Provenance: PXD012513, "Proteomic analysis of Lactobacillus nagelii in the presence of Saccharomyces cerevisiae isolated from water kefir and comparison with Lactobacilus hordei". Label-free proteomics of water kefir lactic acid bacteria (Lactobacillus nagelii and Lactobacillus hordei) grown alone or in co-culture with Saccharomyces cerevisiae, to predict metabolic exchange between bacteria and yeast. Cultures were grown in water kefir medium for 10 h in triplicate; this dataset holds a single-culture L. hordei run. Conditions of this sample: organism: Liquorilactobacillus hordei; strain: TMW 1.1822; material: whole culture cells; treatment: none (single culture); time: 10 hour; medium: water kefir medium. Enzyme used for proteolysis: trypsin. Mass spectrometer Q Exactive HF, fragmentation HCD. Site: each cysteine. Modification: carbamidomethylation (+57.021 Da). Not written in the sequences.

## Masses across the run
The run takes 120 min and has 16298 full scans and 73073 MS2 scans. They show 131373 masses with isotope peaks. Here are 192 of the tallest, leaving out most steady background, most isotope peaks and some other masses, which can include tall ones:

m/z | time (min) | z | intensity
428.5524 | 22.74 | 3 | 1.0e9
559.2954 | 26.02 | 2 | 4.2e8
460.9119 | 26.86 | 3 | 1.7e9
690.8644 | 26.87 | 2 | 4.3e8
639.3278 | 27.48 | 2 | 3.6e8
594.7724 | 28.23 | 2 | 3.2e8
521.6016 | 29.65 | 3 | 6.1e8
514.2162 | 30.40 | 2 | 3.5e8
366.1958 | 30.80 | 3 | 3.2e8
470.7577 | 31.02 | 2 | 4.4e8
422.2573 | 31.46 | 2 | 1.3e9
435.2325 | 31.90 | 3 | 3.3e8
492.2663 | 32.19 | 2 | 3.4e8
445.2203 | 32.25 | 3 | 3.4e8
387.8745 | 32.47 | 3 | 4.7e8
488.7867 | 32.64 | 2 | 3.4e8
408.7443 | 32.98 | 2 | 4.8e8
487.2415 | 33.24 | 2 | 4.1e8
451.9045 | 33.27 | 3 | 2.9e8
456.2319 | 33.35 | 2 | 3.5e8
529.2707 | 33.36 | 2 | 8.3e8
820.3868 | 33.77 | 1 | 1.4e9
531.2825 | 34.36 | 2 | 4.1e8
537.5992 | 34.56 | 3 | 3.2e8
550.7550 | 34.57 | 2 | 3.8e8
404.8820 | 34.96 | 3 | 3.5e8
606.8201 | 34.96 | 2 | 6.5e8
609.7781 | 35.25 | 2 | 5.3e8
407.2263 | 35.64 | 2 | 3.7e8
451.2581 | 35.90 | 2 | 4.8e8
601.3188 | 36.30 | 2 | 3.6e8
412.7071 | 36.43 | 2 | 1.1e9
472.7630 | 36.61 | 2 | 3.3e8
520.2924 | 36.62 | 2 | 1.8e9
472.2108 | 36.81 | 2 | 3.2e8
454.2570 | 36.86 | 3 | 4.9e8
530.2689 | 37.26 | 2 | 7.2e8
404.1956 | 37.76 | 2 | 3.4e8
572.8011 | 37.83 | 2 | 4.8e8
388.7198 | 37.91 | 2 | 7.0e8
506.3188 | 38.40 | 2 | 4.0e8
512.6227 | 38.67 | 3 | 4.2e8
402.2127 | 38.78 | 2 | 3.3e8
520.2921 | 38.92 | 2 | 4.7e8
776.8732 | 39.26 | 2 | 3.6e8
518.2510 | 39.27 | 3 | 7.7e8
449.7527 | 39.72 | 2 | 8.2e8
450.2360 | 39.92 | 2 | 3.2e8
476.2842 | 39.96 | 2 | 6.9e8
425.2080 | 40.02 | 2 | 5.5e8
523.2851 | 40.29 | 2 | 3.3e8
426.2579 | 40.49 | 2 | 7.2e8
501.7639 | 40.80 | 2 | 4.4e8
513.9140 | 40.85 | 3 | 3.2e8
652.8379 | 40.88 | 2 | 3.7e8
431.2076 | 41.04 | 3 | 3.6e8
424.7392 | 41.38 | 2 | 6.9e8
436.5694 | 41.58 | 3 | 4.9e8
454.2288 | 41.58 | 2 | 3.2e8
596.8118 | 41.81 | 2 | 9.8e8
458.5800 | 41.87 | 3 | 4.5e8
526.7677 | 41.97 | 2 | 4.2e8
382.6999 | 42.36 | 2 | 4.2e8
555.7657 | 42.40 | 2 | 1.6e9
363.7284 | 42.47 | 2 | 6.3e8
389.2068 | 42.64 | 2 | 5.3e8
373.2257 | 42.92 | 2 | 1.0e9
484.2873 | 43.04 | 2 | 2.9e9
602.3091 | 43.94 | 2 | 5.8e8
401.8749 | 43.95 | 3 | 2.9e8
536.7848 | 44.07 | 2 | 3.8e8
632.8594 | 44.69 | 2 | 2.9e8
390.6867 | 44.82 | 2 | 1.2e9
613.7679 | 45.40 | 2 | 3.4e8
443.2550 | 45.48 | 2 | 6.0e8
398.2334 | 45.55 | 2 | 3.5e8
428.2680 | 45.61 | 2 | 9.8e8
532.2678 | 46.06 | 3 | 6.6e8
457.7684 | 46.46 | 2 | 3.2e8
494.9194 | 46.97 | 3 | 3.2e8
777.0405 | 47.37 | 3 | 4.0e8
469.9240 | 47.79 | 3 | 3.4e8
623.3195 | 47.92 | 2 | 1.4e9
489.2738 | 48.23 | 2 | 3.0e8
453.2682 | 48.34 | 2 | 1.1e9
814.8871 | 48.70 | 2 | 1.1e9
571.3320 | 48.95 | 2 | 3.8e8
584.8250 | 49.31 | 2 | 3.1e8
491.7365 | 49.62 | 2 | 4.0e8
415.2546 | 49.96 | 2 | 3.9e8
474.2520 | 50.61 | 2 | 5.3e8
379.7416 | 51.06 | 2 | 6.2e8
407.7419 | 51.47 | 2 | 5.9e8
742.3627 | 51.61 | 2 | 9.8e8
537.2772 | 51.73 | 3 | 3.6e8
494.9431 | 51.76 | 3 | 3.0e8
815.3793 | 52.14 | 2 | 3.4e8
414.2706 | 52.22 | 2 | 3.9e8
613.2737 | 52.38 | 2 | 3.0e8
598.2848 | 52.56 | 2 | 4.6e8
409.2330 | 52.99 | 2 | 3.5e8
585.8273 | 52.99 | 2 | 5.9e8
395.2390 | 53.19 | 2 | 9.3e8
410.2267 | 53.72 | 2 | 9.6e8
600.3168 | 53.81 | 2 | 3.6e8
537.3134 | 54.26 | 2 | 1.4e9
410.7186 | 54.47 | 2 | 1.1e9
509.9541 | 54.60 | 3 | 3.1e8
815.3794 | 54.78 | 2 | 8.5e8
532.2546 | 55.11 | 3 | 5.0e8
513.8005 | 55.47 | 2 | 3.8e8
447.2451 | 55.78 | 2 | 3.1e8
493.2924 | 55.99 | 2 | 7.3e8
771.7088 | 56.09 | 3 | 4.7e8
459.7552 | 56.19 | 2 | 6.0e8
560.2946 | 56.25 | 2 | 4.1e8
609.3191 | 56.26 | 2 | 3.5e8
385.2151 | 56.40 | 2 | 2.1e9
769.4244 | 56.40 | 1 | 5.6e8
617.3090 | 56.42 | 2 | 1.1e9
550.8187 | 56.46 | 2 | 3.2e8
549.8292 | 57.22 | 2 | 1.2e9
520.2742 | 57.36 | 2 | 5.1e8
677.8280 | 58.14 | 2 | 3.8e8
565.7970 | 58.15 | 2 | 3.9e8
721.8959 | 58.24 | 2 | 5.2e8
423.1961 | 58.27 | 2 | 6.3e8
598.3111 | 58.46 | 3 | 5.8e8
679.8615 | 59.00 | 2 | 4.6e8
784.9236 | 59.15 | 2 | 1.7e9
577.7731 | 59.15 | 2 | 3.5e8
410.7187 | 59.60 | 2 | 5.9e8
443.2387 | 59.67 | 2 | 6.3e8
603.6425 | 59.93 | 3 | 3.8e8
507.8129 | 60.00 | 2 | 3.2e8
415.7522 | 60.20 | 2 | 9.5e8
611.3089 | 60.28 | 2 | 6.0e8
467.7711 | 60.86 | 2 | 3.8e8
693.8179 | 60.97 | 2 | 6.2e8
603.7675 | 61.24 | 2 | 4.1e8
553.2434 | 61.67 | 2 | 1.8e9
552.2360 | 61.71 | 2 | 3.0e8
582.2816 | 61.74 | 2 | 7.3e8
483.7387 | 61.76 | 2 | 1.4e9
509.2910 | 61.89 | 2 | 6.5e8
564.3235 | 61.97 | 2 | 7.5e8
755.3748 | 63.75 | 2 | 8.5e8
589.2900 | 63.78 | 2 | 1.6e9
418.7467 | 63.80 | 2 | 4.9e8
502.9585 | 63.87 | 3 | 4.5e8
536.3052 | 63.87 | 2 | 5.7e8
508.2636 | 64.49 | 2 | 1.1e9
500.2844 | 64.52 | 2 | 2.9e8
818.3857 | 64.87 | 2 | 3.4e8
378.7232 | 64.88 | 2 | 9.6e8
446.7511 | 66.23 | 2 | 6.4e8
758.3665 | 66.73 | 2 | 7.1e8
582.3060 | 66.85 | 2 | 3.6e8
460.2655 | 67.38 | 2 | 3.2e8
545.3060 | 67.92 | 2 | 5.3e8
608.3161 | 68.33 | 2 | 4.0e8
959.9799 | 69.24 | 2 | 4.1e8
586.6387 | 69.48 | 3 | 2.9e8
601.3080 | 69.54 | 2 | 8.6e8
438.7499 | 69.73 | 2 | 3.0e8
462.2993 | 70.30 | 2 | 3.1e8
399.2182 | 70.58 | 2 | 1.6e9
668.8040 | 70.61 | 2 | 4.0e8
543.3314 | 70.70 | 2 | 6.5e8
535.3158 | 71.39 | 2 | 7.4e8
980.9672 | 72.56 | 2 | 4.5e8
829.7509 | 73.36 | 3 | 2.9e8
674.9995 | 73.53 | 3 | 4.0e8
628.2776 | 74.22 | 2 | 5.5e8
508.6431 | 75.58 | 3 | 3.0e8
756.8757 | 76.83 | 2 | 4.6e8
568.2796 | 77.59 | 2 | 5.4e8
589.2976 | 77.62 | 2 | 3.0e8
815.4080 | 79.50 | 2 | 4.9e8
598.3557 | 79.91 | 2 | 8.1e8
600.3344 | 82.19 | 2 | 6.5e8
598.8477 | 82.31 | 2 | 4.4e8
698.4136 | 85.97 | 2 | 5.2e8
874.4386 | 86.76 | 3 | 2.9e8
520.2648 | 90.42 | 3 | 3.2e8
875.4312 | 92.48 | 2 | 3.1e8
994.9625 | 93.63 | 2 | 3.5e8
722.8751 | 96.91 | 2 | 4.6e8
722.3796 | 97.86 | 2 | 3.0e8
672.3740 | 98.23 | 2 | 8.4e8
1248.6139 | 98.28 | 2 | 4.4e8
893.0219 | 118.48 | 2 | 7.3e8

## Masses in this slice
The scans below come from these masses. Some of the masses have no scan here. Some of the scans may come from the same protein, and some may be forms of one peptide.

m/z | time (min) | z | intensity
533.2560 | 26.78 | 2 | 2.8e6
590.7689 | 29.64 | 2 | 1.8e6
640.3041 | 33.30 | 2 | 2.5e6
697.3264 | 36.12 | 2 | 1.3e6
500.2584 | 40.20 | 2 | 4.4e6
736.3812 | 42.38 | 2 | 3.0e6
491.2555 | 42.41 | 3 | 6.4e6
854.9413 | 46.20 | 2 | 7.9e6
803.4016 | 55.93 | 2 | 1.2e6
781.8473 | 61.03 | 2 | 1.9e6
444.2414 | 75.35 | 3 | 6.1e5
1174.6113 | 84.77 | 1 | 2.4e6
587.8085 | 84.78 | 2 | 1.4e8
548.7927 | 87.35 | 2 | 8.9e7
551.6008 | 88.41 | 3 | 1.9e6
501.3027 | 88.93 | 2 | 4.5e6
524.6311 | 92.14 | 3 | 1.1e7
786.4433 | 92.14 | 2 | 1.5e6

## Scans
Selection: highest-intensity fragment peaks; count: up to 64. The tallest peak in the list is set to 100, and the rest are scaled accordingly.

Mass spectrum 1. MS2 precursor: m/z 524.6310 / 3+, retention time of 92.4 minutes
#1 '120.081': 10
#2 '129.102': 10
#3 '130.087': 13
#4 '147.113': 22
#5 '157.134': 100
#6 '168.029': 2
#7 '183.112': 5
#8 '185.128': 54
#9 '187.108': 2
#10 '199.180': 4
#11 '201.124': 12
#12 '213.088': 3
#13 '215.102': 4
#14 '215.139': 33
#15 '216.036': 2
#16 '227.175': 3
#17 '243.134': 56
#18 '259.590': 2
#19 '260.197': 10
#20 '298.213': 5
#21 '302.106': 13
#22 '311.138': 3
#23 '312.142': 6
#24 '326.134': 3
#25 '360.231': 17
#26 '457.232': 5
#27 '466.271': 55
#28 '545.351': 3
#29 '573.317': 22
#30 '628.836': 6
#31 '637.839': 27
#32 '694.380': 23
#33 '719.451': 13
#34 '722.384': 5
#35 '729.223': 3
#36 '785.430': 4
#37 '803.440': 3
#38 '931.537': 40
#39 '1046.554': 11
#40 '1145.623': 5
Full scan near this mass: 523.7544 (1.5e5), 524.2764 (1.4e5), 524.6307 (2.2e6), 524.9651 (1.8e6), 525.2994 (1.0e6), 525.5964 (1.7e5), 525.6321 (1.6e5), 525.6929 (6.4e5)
First choice: ALLEVDPDFRGVLK
Assignment confidence: firm
Interpreted peaks:
120.08	Imm-F
129.10	y1-H2O
130.09	y1-NH3
147.11	y1
157.13	a2
185.13	b2
187.11	internal VD-CO
199.18	internal LL-CO
213.09	internal DP
215.10	internal VD
215.14	internal LE-CO
227.18	internal LL
243.13	internal LE
260.20	y2
298.21	b3
360.23	y6^2
466.27	y8^2
573.32	y10^2
628.84	y11-H2O^2
637.84	y11^2
694.38	y12^2
719.45	y6
931.54	y8
1046.55	y9
1145.62	y10

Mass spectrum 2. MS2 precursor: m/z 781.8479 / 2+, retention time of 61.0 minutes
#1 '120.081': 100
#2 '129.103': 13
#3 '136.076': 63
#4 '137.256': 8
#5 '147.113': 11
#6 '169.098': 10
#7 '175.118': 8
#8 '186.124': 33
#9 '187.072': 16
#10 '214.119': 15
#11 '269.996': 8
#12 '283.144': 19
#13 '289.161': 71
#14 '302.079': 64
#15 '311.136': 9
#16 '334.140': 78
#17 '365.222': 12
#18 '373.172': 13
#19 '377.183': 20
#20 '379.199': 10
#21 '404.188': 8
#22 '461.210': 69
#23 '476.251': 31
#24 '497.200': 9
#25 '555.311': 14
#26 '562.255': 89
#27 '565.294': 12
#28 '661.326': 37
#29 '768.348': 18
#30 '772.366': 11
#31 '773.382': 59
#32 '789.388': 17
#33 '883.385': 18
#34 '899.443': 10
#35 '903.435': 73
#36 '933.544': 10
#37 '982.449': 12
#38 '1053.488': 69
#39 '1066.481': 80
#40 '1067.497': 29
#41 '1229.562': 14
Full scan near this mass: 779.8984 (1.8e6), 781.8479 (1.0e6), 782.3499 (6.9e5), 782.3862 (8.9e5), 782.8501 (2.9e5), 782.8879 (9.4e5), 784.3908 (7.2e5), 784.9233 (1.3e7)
First choice: GEFYYNQVTGN[Deamidated]GGR
Assignment confidence: firm
Interpreted peaks:
120.08	Imm-F
136.08	Imm-Y
175.12	y1
187.07	b2
283.14	internal FY-CO
289.16	y3
311.14	internal FY
334.14	b3
373.17	internal VTGN[Deamidated]
404.19	y4
461.21	y5
497.20	b4
562.26	y6
661.33	y7
772.37	y8-NH3
789.39	y8
903.44	y9
1066.48	y10
1229.56	y11

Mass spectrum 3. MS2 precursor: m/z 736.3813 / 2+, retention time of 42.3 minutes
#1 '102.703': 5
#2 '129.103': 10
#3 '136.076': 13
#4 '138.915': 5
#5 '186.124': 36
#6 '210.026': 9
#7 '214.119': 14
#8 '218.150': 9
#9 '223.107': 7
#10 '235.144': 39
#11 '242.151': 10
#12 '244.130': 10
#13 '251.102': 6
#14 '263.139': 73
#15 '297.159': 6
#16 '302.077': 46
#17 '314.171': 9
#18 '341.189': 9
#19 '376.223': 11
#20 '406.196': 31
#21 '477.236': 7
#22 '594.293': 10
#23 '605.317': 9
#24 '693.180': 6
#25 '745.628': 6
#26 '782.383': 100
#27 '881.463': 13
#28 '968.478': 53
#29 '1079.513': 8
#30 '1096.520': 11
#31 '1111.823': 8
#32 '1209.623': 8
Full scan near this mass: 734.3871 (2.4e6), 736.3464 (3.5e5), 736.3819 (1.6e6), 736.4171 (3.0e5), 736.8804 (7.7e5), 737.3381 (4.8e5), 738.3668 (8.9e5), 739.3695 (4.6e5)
First choice: YVIQSVPTNEHGK
Assignment confidence: firm
Interpreted peaks:
129.10	y1-H2O
136.08	Imm-Y
186.12	y2-H2O
235.14	a2
242.15	internal IQ
263.14	b2
341.19	y3
376.22	b3
605.32	y11^2
782.38	y7
968.48	y9
1079.51	y10-NH3
1209.62	y11

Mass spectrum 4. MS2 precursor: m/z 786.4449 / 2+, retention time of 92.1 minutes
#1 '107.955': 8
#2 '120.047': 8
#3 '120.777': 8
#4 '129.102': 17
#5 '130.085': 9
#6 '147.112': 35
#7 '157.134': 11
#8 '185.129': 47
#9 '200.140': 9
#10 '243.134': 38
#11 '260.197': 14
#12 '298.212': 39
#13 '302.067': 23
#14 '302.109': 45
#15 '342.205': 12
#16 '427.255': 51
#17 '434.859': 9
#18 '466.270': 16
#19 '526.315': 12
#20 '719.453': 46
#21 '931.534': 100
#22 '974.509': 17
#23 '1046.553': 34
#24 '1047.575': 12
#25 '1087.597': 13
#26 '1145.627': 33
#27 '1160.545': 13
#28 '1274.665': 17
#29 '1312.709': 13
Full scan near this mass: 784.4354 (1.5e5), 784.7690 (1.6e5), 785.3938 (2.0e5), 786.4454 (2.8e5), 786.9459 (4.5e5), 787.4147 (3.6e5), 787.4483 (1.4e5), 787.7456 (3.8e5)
Same neutral mass as scan 1, in a different charge state and at about the same time. Recurring here: scan 1's b3, y1, y2, y6, y8, y8^2, y9 and y10.
First choice: ALLEVDPDFRGVLK
Assignment confidence: firm
Interpreted peaks:
129.10	y1-H2O
130.09	y1-NH3
147.11	y1
157.13	a2
185.13	b2
243.13	internal LE
260.20	y2
298.21	b3
427.26	b4
466.27	y8^2
526.32	b5
719.45	y6
931.53	y8
1046.55	y9
1145.63	y10
1274.67	y11

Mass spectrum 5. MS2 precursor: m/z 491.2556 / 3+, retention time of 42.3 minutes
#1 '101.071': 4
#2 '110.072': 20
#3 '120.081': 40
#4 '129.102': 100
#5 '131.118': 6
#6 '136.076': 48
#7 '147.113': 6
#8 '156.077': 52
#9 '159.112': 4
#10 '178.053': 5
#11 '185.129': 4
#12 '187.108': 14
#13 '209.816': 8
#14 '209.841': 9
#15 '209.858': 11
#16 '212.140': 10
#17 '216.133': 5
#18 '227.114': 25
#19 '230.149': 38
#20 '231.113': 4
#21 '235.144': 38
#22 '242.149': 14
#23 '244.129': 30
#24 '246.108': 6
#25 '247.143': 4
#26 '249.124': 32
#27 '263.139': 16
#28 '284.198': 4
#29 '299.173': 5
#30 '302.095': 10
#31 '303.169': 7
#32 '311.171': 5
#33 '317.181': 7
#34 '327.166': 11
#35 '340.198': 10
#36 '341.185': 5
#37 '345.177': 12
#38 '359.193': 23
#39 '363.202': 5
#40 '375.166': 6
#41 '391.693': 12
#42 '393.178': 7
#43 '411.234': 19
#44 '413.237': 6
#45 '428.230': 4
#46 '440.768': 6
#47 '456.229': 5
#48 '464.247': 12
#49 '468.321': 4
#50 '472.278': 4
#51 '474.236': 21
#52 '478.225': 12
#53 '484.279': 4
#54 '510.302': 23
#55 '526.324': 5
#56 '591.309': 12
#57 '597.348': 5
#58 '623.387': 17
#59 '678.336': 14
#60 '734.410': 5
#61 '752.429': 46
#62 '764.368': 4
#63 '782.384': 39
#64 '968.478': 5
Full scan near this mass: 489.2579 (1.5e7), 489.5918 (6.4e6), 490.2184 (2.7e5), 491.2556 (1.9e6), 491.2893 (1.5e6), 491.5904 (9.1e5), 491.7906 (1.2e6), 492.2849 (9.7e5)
The same neutral mass as scan 3, in a different charge state and at about the same time. Shared peaks include scan 3's b2, y7 and y9.
First choice: YVIQSVPTNEHGK
Assignment confidence: good
Interpreted peaks:
101.07	Imm-Q
110.07	Imm-H
129.10	y1-H2O
136.08	Imm-Y
147.11	y1
187.11	y2-NH3
235.14	a2
263.14	b2
391.69	y7^2
591.31	b5
764.37	y7-H2O
782.38	y7
968.48	y9

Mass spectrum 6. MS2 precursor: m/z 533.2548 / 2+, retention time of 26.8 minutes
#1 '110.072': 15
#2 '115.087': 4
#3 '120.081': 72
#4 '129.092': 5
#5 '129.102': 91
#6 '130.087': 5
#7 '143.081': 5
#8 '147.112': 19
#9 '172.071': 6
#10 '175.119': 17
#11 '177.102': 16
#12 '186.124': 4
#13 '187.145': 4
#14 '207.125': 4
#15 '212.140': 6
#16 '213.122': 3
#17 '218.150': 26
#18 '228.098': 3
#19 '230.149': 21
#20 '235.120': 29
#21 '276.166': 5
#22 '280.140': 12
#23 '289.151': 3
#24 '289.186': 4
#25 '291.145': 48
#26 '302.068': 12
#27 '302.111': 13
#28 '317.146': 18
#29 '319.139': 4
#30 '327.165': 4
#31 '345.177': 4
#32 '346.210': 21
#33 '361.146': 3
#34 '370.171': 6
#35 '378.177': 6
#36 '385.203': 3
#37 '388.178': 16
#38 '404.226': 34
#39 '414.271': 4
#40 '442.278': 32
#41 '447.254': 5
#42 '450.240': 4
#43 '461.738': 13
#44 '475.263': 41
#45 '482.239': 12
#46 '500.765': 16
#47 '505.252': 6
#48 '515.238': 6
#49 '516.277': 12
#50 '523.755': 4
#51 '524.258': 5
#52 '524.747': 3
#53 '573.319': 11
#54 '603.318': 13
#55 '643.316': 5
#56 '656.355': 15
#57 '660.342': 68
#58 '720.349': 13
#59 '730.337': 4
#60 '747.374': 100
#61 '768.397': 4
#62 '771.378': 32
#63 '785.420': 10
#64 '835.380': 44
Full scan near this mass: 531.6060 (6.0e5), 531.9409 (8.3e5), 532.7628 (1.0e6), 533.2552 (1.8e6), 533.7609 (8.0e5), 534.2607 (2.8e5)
First choice: GGGFSGQAGATR
Assignment confidence: firm
Interpreted peaks:
120.08	Imm-F
172.07	b3
175.12	y1
276.17	y2
291.15	a4
319.14	b4
404.23	y4
475.26	y5
524.26	precursor-H2O^2
524.75	precursor-NH3^2
603.32	y6
643.32	y7-NH3
660.34	y7
747.37	y8

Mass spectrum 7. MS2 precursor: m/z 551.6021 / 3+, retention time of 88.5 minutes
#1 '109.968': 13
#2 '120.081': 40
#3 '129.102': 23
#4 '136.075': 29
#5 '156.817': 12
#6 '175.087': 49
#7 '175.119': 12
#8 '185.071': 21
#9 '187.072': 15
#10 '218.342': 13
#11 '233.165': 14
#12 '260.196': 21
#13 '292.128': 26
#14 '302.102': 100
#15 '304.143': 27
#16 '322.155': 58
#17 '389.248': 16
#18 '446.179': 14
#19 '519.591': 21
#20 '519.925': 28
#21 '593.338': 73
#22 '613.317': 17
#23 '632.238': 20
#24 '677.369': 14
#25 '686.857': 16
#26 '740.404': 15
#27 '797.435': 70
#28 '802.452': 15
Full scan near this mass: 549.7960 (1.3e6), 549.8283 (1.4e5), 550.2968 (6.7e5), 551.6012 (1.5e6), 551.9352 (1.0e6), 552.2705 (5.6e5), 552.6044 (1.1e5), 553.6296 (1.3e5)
First choice: not identified

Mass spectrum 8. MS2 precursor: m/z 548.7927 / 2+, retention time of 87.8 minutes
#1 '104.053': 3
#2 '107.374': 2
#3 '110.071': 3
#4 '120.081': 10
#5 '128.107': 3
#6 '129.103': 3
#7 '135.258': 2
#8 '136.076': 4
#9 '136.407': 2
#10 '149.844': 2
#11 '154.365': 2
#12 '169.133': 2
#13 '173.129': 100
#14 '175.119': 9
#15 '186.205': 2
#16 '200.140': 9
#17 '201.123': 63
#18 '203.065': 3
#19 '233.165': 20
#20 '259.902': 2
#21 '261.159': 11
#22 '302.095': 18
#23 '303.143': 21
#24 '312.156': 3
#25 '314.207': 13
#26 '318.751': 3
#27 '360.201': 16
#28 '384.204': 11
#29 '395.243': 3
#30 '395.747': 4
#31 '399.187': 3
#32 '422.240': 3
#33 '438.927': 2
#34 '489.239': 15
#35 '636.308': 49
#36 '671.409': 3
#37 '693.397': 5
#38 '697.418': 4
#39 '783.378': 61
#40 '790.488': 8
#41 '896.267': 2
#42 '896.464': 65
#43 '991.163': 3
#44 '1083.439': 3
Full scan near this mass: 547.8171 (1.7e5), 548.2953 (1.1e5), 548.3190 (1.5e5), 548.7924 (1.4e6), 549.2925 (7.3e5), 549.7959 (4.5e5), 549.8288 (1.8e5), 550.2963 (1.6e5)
First choice: unidentified

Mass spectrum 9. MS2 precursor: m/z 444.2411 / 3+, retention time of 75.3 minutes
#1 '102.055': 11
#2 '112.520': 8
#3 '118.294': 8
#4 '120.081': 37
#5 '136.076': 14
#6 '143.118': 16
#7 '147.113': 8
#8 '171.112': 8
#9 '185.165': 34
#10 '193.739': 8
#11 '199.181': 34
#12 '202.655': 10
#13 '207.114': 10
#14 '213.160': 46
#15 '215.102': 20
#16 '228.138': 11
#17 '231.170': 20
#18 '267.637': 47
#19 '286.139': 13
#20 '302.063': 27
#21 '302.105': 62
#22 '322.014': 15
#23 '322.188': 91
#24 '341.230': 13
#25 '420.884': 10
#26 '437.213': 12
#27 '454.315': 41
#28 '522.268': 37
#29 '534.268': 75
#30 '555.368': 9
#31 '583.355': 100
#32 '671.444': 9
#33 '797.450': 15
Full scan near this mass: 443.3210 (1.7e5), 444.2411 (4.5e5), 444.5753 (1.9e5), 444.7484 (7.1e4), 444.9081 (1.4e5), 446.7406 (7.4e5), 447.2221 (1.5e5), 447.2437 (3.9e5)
First choice: RALLEVDPDFR
Assignment confidence: firm
Interpreted peaks:
102.06	Imm-E
120.08	Imm-F
215.10	internal VD
267.64	y4^2
322.19	y2
341.23	b3
437.21	y3
454.32	b4
534.27	y4
583.36	b5
797.45	b7

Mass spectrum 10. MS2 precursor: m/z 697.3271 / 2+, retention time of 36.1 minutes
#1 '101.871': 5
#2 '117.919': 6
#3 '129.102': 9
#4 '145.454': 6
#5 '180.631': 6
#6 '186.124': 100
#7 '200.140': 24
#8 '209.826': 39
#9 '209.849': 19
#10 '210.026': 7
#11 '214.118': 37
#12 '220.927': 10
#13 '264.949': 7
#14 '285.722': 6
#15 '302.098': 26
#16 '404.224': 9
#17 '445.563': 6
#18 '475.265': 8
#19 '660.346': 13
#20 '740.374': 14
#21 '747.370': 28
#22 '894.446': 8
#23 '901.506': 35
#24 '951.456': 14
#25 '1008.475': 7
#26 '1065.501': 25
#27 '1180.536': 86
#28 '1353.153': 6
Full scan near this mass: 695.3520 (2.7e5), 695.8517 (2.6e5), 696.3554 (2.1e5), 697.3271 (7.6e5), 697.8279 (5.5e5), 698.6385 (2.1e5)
Relative to scan 6, the neutral mass is about 328.14 Da heavier. Recurring here: scan 6's y4, y5, y7 and y8.
First choice: NVDGGGFSGQAGATR
Assignment confidence: firm
Interpreted peaks:
186.12	a2
214.12	b2
404.22	y4
475.27	y5
660.35	y7
747.37	y8
894.45	y9
951.46	y10
1008.48	y11
1065.50	y12
1180.54	y13

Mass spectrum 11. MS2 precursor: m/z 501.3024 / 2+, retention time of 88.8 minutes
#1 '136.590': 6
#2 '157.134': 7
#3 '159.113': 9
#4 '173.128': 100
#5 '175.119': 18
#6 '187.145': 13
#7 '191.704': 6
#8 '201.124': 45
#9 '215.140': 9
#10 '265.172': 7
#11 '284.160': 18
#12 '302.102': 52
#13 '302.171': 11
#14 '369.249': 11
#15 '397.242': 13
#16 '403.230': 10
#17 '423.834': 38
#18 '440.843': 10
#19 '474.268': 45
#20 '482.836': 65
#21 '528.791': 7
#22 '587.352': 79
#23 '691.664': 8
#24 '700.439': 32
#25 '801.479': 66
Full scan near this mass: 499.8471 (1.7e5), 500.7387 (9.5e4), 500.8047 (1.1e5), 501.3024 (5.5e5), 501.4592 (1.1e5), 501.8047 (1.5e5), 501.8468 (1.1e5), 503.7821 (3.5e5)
First choice: no reliable match

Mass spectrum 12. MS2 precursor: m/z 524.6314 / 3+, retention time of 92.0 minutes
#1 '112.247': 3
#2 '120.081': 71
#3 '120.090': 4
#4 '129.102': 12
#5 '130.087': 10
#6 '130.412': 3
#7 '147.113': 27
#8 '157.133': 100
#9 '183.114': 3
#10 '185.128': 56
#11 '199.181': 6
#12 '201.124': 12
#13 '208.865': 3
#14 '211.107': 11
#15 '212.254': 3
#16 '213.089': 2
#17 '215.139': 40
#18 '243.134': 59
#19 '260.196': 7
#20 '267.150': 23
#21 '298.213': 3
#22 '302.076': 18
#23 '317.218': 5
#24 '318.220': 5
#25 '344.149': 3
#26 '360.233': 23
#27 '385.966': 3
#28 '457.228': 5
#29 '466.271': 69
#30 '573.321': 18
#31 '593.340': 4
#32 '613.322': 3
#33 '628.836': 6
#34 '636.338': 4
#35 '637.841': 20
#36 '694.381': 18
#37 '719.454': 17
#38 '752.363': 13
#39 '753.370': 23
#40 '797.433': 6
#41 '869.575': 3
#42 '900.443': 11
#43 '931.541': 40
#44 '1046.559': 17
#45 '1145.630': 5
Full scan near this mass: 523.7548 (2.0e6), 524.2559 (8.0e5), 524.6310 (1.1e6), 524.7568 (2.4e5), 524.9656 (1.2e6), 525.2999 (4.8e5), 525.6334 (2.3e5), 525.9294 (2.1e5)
The same precursor as scan 1 and at about the same time. The peaks in common include scan 1's y6^2, y8, y8^2, y9, y10, y10^2, y11^2 and y12^2.
First choice: ALLEVDPDFRGVLK
Assignment confidence: firm
Interpreted peaks:
120.08	Imm-F
129.10	y1-H2O
130.09	y1-NH3
147.11	y1
157.13	a2
185.13	b2
213.09	internal DP
215.14	internal LE-CO
243.13	internal LE
260.20	y2
298.21	b3
360.23	y6^2
457.23	internal LEVD
466.27	y8^2
573.32	y10^2
628.84	y11-H2O^2
637.84	y11^2
694.38	y12^2
719.45	y6
931.54	y8
1046.56	y9
1145.63	y10

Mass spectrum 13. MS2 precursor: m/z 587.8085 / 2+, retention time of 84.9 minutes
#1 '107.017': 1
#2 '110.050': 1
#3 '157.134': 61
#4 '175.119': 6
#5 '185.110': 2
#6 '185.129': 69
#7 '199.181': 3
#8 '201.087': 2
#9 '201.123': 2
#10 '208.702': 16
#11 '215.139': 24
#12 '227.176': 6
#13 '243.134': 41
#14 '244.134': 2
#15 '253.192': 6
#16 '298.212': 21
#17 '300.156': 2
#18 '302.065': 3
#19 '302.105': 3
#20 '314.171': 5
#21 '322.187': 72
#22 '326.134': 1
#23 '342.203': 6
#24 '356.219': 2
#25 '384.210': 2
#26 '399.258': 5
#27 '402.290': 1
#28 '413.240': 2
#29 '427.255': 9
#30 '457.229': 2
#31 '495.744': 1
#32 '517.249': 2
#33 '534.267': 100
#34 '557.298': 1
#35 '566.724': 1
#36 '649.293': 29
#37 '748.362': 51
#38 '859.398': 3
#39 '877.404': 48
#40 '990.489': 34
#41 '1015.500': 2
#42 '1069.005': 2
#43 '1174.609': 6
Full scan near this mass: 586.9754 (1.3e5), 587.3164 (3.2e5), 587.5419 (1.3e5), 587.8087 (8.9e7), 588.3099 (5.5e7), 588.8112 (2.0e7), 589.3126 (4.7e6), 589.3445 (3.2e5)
Relative to scan 9, this peptide measures about 156.10 Da lighter. The peaks in common include that scan's y2 and y4. Shifted by that mass: scan 9's b3 to 185.13 (b2 here), b4 to 298.21 (b3 here), b5 to 427.26 (b4 here).
First choice: ALLEVDPDFR
Assignment confidence: firm
Interpreted peaks:
157.13	a2
175.12	y1
185.13	b2
199.18	internal LL-CO
215.14	internal LE-CO
227.18	internal LL
243.13	internal LE
298.21	b3
322.19	y2
342.20	internal LEV
356.22	internal LLE
399.26	a4
427.26	b4
457.23	internal LEVD
495.74	y8^2
534.27	y4
649.29	y5
748.36	y6
859.40	y7-H2O
877.40	y7
990.49	y8
1174.61	precursor

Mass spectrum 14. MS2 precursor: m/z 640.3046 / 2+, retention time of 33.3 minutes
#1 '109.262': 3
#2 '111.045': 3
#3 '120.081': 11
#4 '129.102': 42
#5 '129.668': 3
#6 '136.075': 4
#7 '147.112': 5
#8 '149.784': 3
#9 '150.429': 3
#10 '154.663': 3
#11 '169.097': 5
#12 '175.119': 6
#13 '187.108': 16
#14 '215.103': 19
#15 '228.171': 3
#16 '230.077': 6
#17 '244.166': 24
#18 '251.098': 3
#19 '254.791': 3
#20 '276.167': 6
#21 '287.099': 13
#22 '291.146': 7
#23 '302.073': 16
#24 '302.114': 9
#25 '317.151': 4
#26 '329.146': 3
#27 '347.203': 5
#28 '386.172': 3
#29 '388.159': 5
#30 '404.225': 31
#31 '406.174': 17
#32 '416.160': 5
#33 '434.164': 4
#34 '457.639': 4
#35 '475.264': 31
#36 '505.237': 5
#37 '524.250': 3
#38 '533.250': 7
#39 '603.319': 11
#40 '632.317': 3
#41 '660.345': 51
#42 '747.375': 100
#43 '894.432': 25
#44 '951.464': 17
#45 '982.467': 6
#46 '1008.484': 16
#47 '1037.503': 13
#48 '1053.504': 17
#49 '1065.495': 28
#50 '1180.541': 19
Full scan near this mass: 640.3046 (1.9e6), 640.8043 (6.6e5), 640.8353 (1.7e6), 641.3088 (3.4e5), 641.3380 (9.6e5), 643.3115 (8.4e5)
Relative to scan 10, the neutral mass is about 114.04 Da lighter. Shared peaks include that scan's y5, y7, y8, y9, y10, y11, y12 and y13.
First choice: VDGGGFSGQAGATR
Assignment confidence: firm
Interpreted peaks:
120.08	Imm-F
175.12	y1
187.11	a2
215.10	b2
230.08	internal DGG
276.17	y2
287.10	internal DGGG
329.15	b4
347.20	y3
386.17	b5
404.23	y4
475.26	y5
524.25	y12-H2O^2
533.25	y12^2
603.32	y6
660.35	y7
747.38	y8
894.43	y9
951.46	y10
1008.48	y11
1065.50	y12
1180.54	y13

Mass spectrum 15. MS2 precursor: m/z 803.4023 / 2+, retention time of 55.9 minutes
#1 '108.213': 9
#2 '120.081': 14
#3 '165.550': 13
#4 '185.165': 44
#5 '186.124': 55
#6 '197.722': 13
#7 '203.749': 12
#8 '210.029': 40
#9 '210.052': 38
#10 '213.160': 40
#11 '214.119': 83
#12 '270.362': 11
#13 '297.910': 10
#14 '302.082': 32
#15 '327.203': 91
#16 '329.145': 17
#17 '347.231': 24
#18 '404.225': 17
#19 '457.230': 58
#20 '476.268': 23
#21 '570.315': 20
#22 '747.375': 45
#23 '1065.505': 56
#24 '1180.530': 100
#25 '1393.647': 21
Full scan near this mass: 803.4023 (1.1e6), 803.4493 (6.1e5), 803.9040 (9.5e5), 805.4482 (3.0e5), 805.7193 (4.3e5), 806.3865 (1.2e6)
Compared with scan 10, the neutral mass is about 212.15 Da heavier. The peaks in common include scan 10's y4, y8, y12 and y13.
First choice: LVNVDGGGFSGQAGATR
Assignment confidence: good
Interpreted peaks:
120.08	Imm-F
185.17	a2
186.12	internal VN-CO
213.16	b2
214.12	internal VN
327.20	b3
329.15	internal NVD
404.23	y4
747.38	y8
1065.51	y12
1180.53	y13
1393.65	y15

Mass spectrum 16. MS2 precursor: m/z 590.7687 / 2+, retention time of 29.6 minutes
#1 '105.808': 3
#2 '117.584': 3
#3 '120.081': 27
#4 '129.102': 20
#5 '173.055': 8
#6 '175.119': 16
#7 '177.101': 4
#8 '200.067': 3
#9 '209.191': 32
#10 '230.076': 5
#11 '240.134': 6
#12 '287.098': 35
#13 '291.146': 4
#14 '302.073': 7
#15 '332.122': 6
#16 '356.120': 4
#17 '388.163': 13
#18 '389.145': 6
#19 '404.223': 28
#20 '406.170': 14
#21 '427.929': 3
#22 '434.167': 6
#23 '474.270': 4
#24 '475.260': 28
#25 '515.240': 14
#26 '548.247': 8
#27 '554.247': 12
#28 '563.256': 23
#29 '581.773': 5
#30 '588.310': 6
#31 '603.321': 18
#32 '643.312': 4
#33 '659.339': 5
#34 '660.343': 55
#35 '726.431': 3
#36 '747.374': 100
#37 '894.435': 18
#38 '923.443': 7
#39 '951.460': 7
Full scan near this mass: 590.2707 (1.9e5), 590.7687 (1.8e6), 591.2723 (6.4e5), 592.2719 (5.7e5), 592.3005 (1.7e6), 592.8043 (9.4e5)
Compared with scan 14, the neutral mass is about 99.07 Da lighter. Shared peaks include scan 14's y1, y4, y5, y6, y7, y8, y9 and y10. Moved by the same mass: scan 14's b4 to 230.08 (b3 here), b5 to 287.10 (b4 here).
First choice: DGGGFSGQAGATR
Assignment confidence: firm
Interpreted peaks:
120.08	Imm-F
173.06	b2
175.12	y1
230.08	b3
287.10	b4
404.22	y4
406.17	a5
434.17	b5
475.26	y5
581.77	precursor-H2O^2
603.32	y6
643.31	y7-NH3
660.34	y7
747.37	y8
894.44	y9
951.46	y10

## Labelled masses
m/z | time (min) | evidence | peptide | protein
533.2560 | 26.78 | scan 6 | GGGFSGQAGATR | rpsI
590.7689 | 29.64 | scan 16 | DGGGFSGQAGATR | rpsI
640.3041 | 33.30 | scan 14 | VDGGGFSGQAGATR | rpsI
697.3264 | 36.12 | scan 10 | NVDGGGFSGQAGATR | rpsI
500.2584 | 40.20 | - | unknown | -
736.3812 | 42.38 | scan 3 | YVIQSVPTNEHGK | L,D-TPase catalytic domain-containing protein (A0A3Q8CL31)
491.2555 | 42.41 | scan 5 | YVIQSVPTNEHGK | L,D-TPase catalytic domain-containing protein (A0A3Q8CL31)
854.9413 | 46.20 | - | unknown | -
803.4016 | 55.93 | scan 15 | LVNVDGGGFSGQAGATR | rpsI
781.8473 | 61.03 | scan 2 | GEFYYNQVTGN[Deamidated]GGR | L,D-TPase catalytic domain-containing protein (A0A3Q8CL31)
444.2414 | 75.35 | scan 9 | RALLEVDPDFR | rpsI
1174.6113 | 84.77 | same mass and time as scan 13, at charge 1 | ALLEVDPDFR | rpsI
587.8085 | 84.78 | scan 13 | ALLEVDPDFR | rpsI
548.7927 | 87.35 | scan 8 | unknown | -
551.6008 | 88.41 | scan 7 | unknown | -
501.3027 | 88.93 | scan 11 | unknown | -
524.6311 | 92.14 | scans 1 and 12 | ALLEVDPDFRGVLK | rpsI
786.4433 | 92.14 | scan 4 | ALLEVDPDFRGVLK | rpsI

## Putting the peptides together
- Scans 1, 4, 6, 9, 10, 12, 13, 14, 15 and 16: 8 peptides of Small ribosomal subunit protein uS9 (rpsI, A0A3Q8CX02, Liquorilactobacillus hordei). These scans cover residues 64-80 and 85-99 of its 130 residues.
- Scans 2, 3 and 5: 2 peptides of L,D-TPase catalytic domain-containing protein (BSQ49_00890, A0A3Q8CL31, Liquorilactobacillus hordei). These scans cover residues 134-147 and 158-170 of its 212 residues.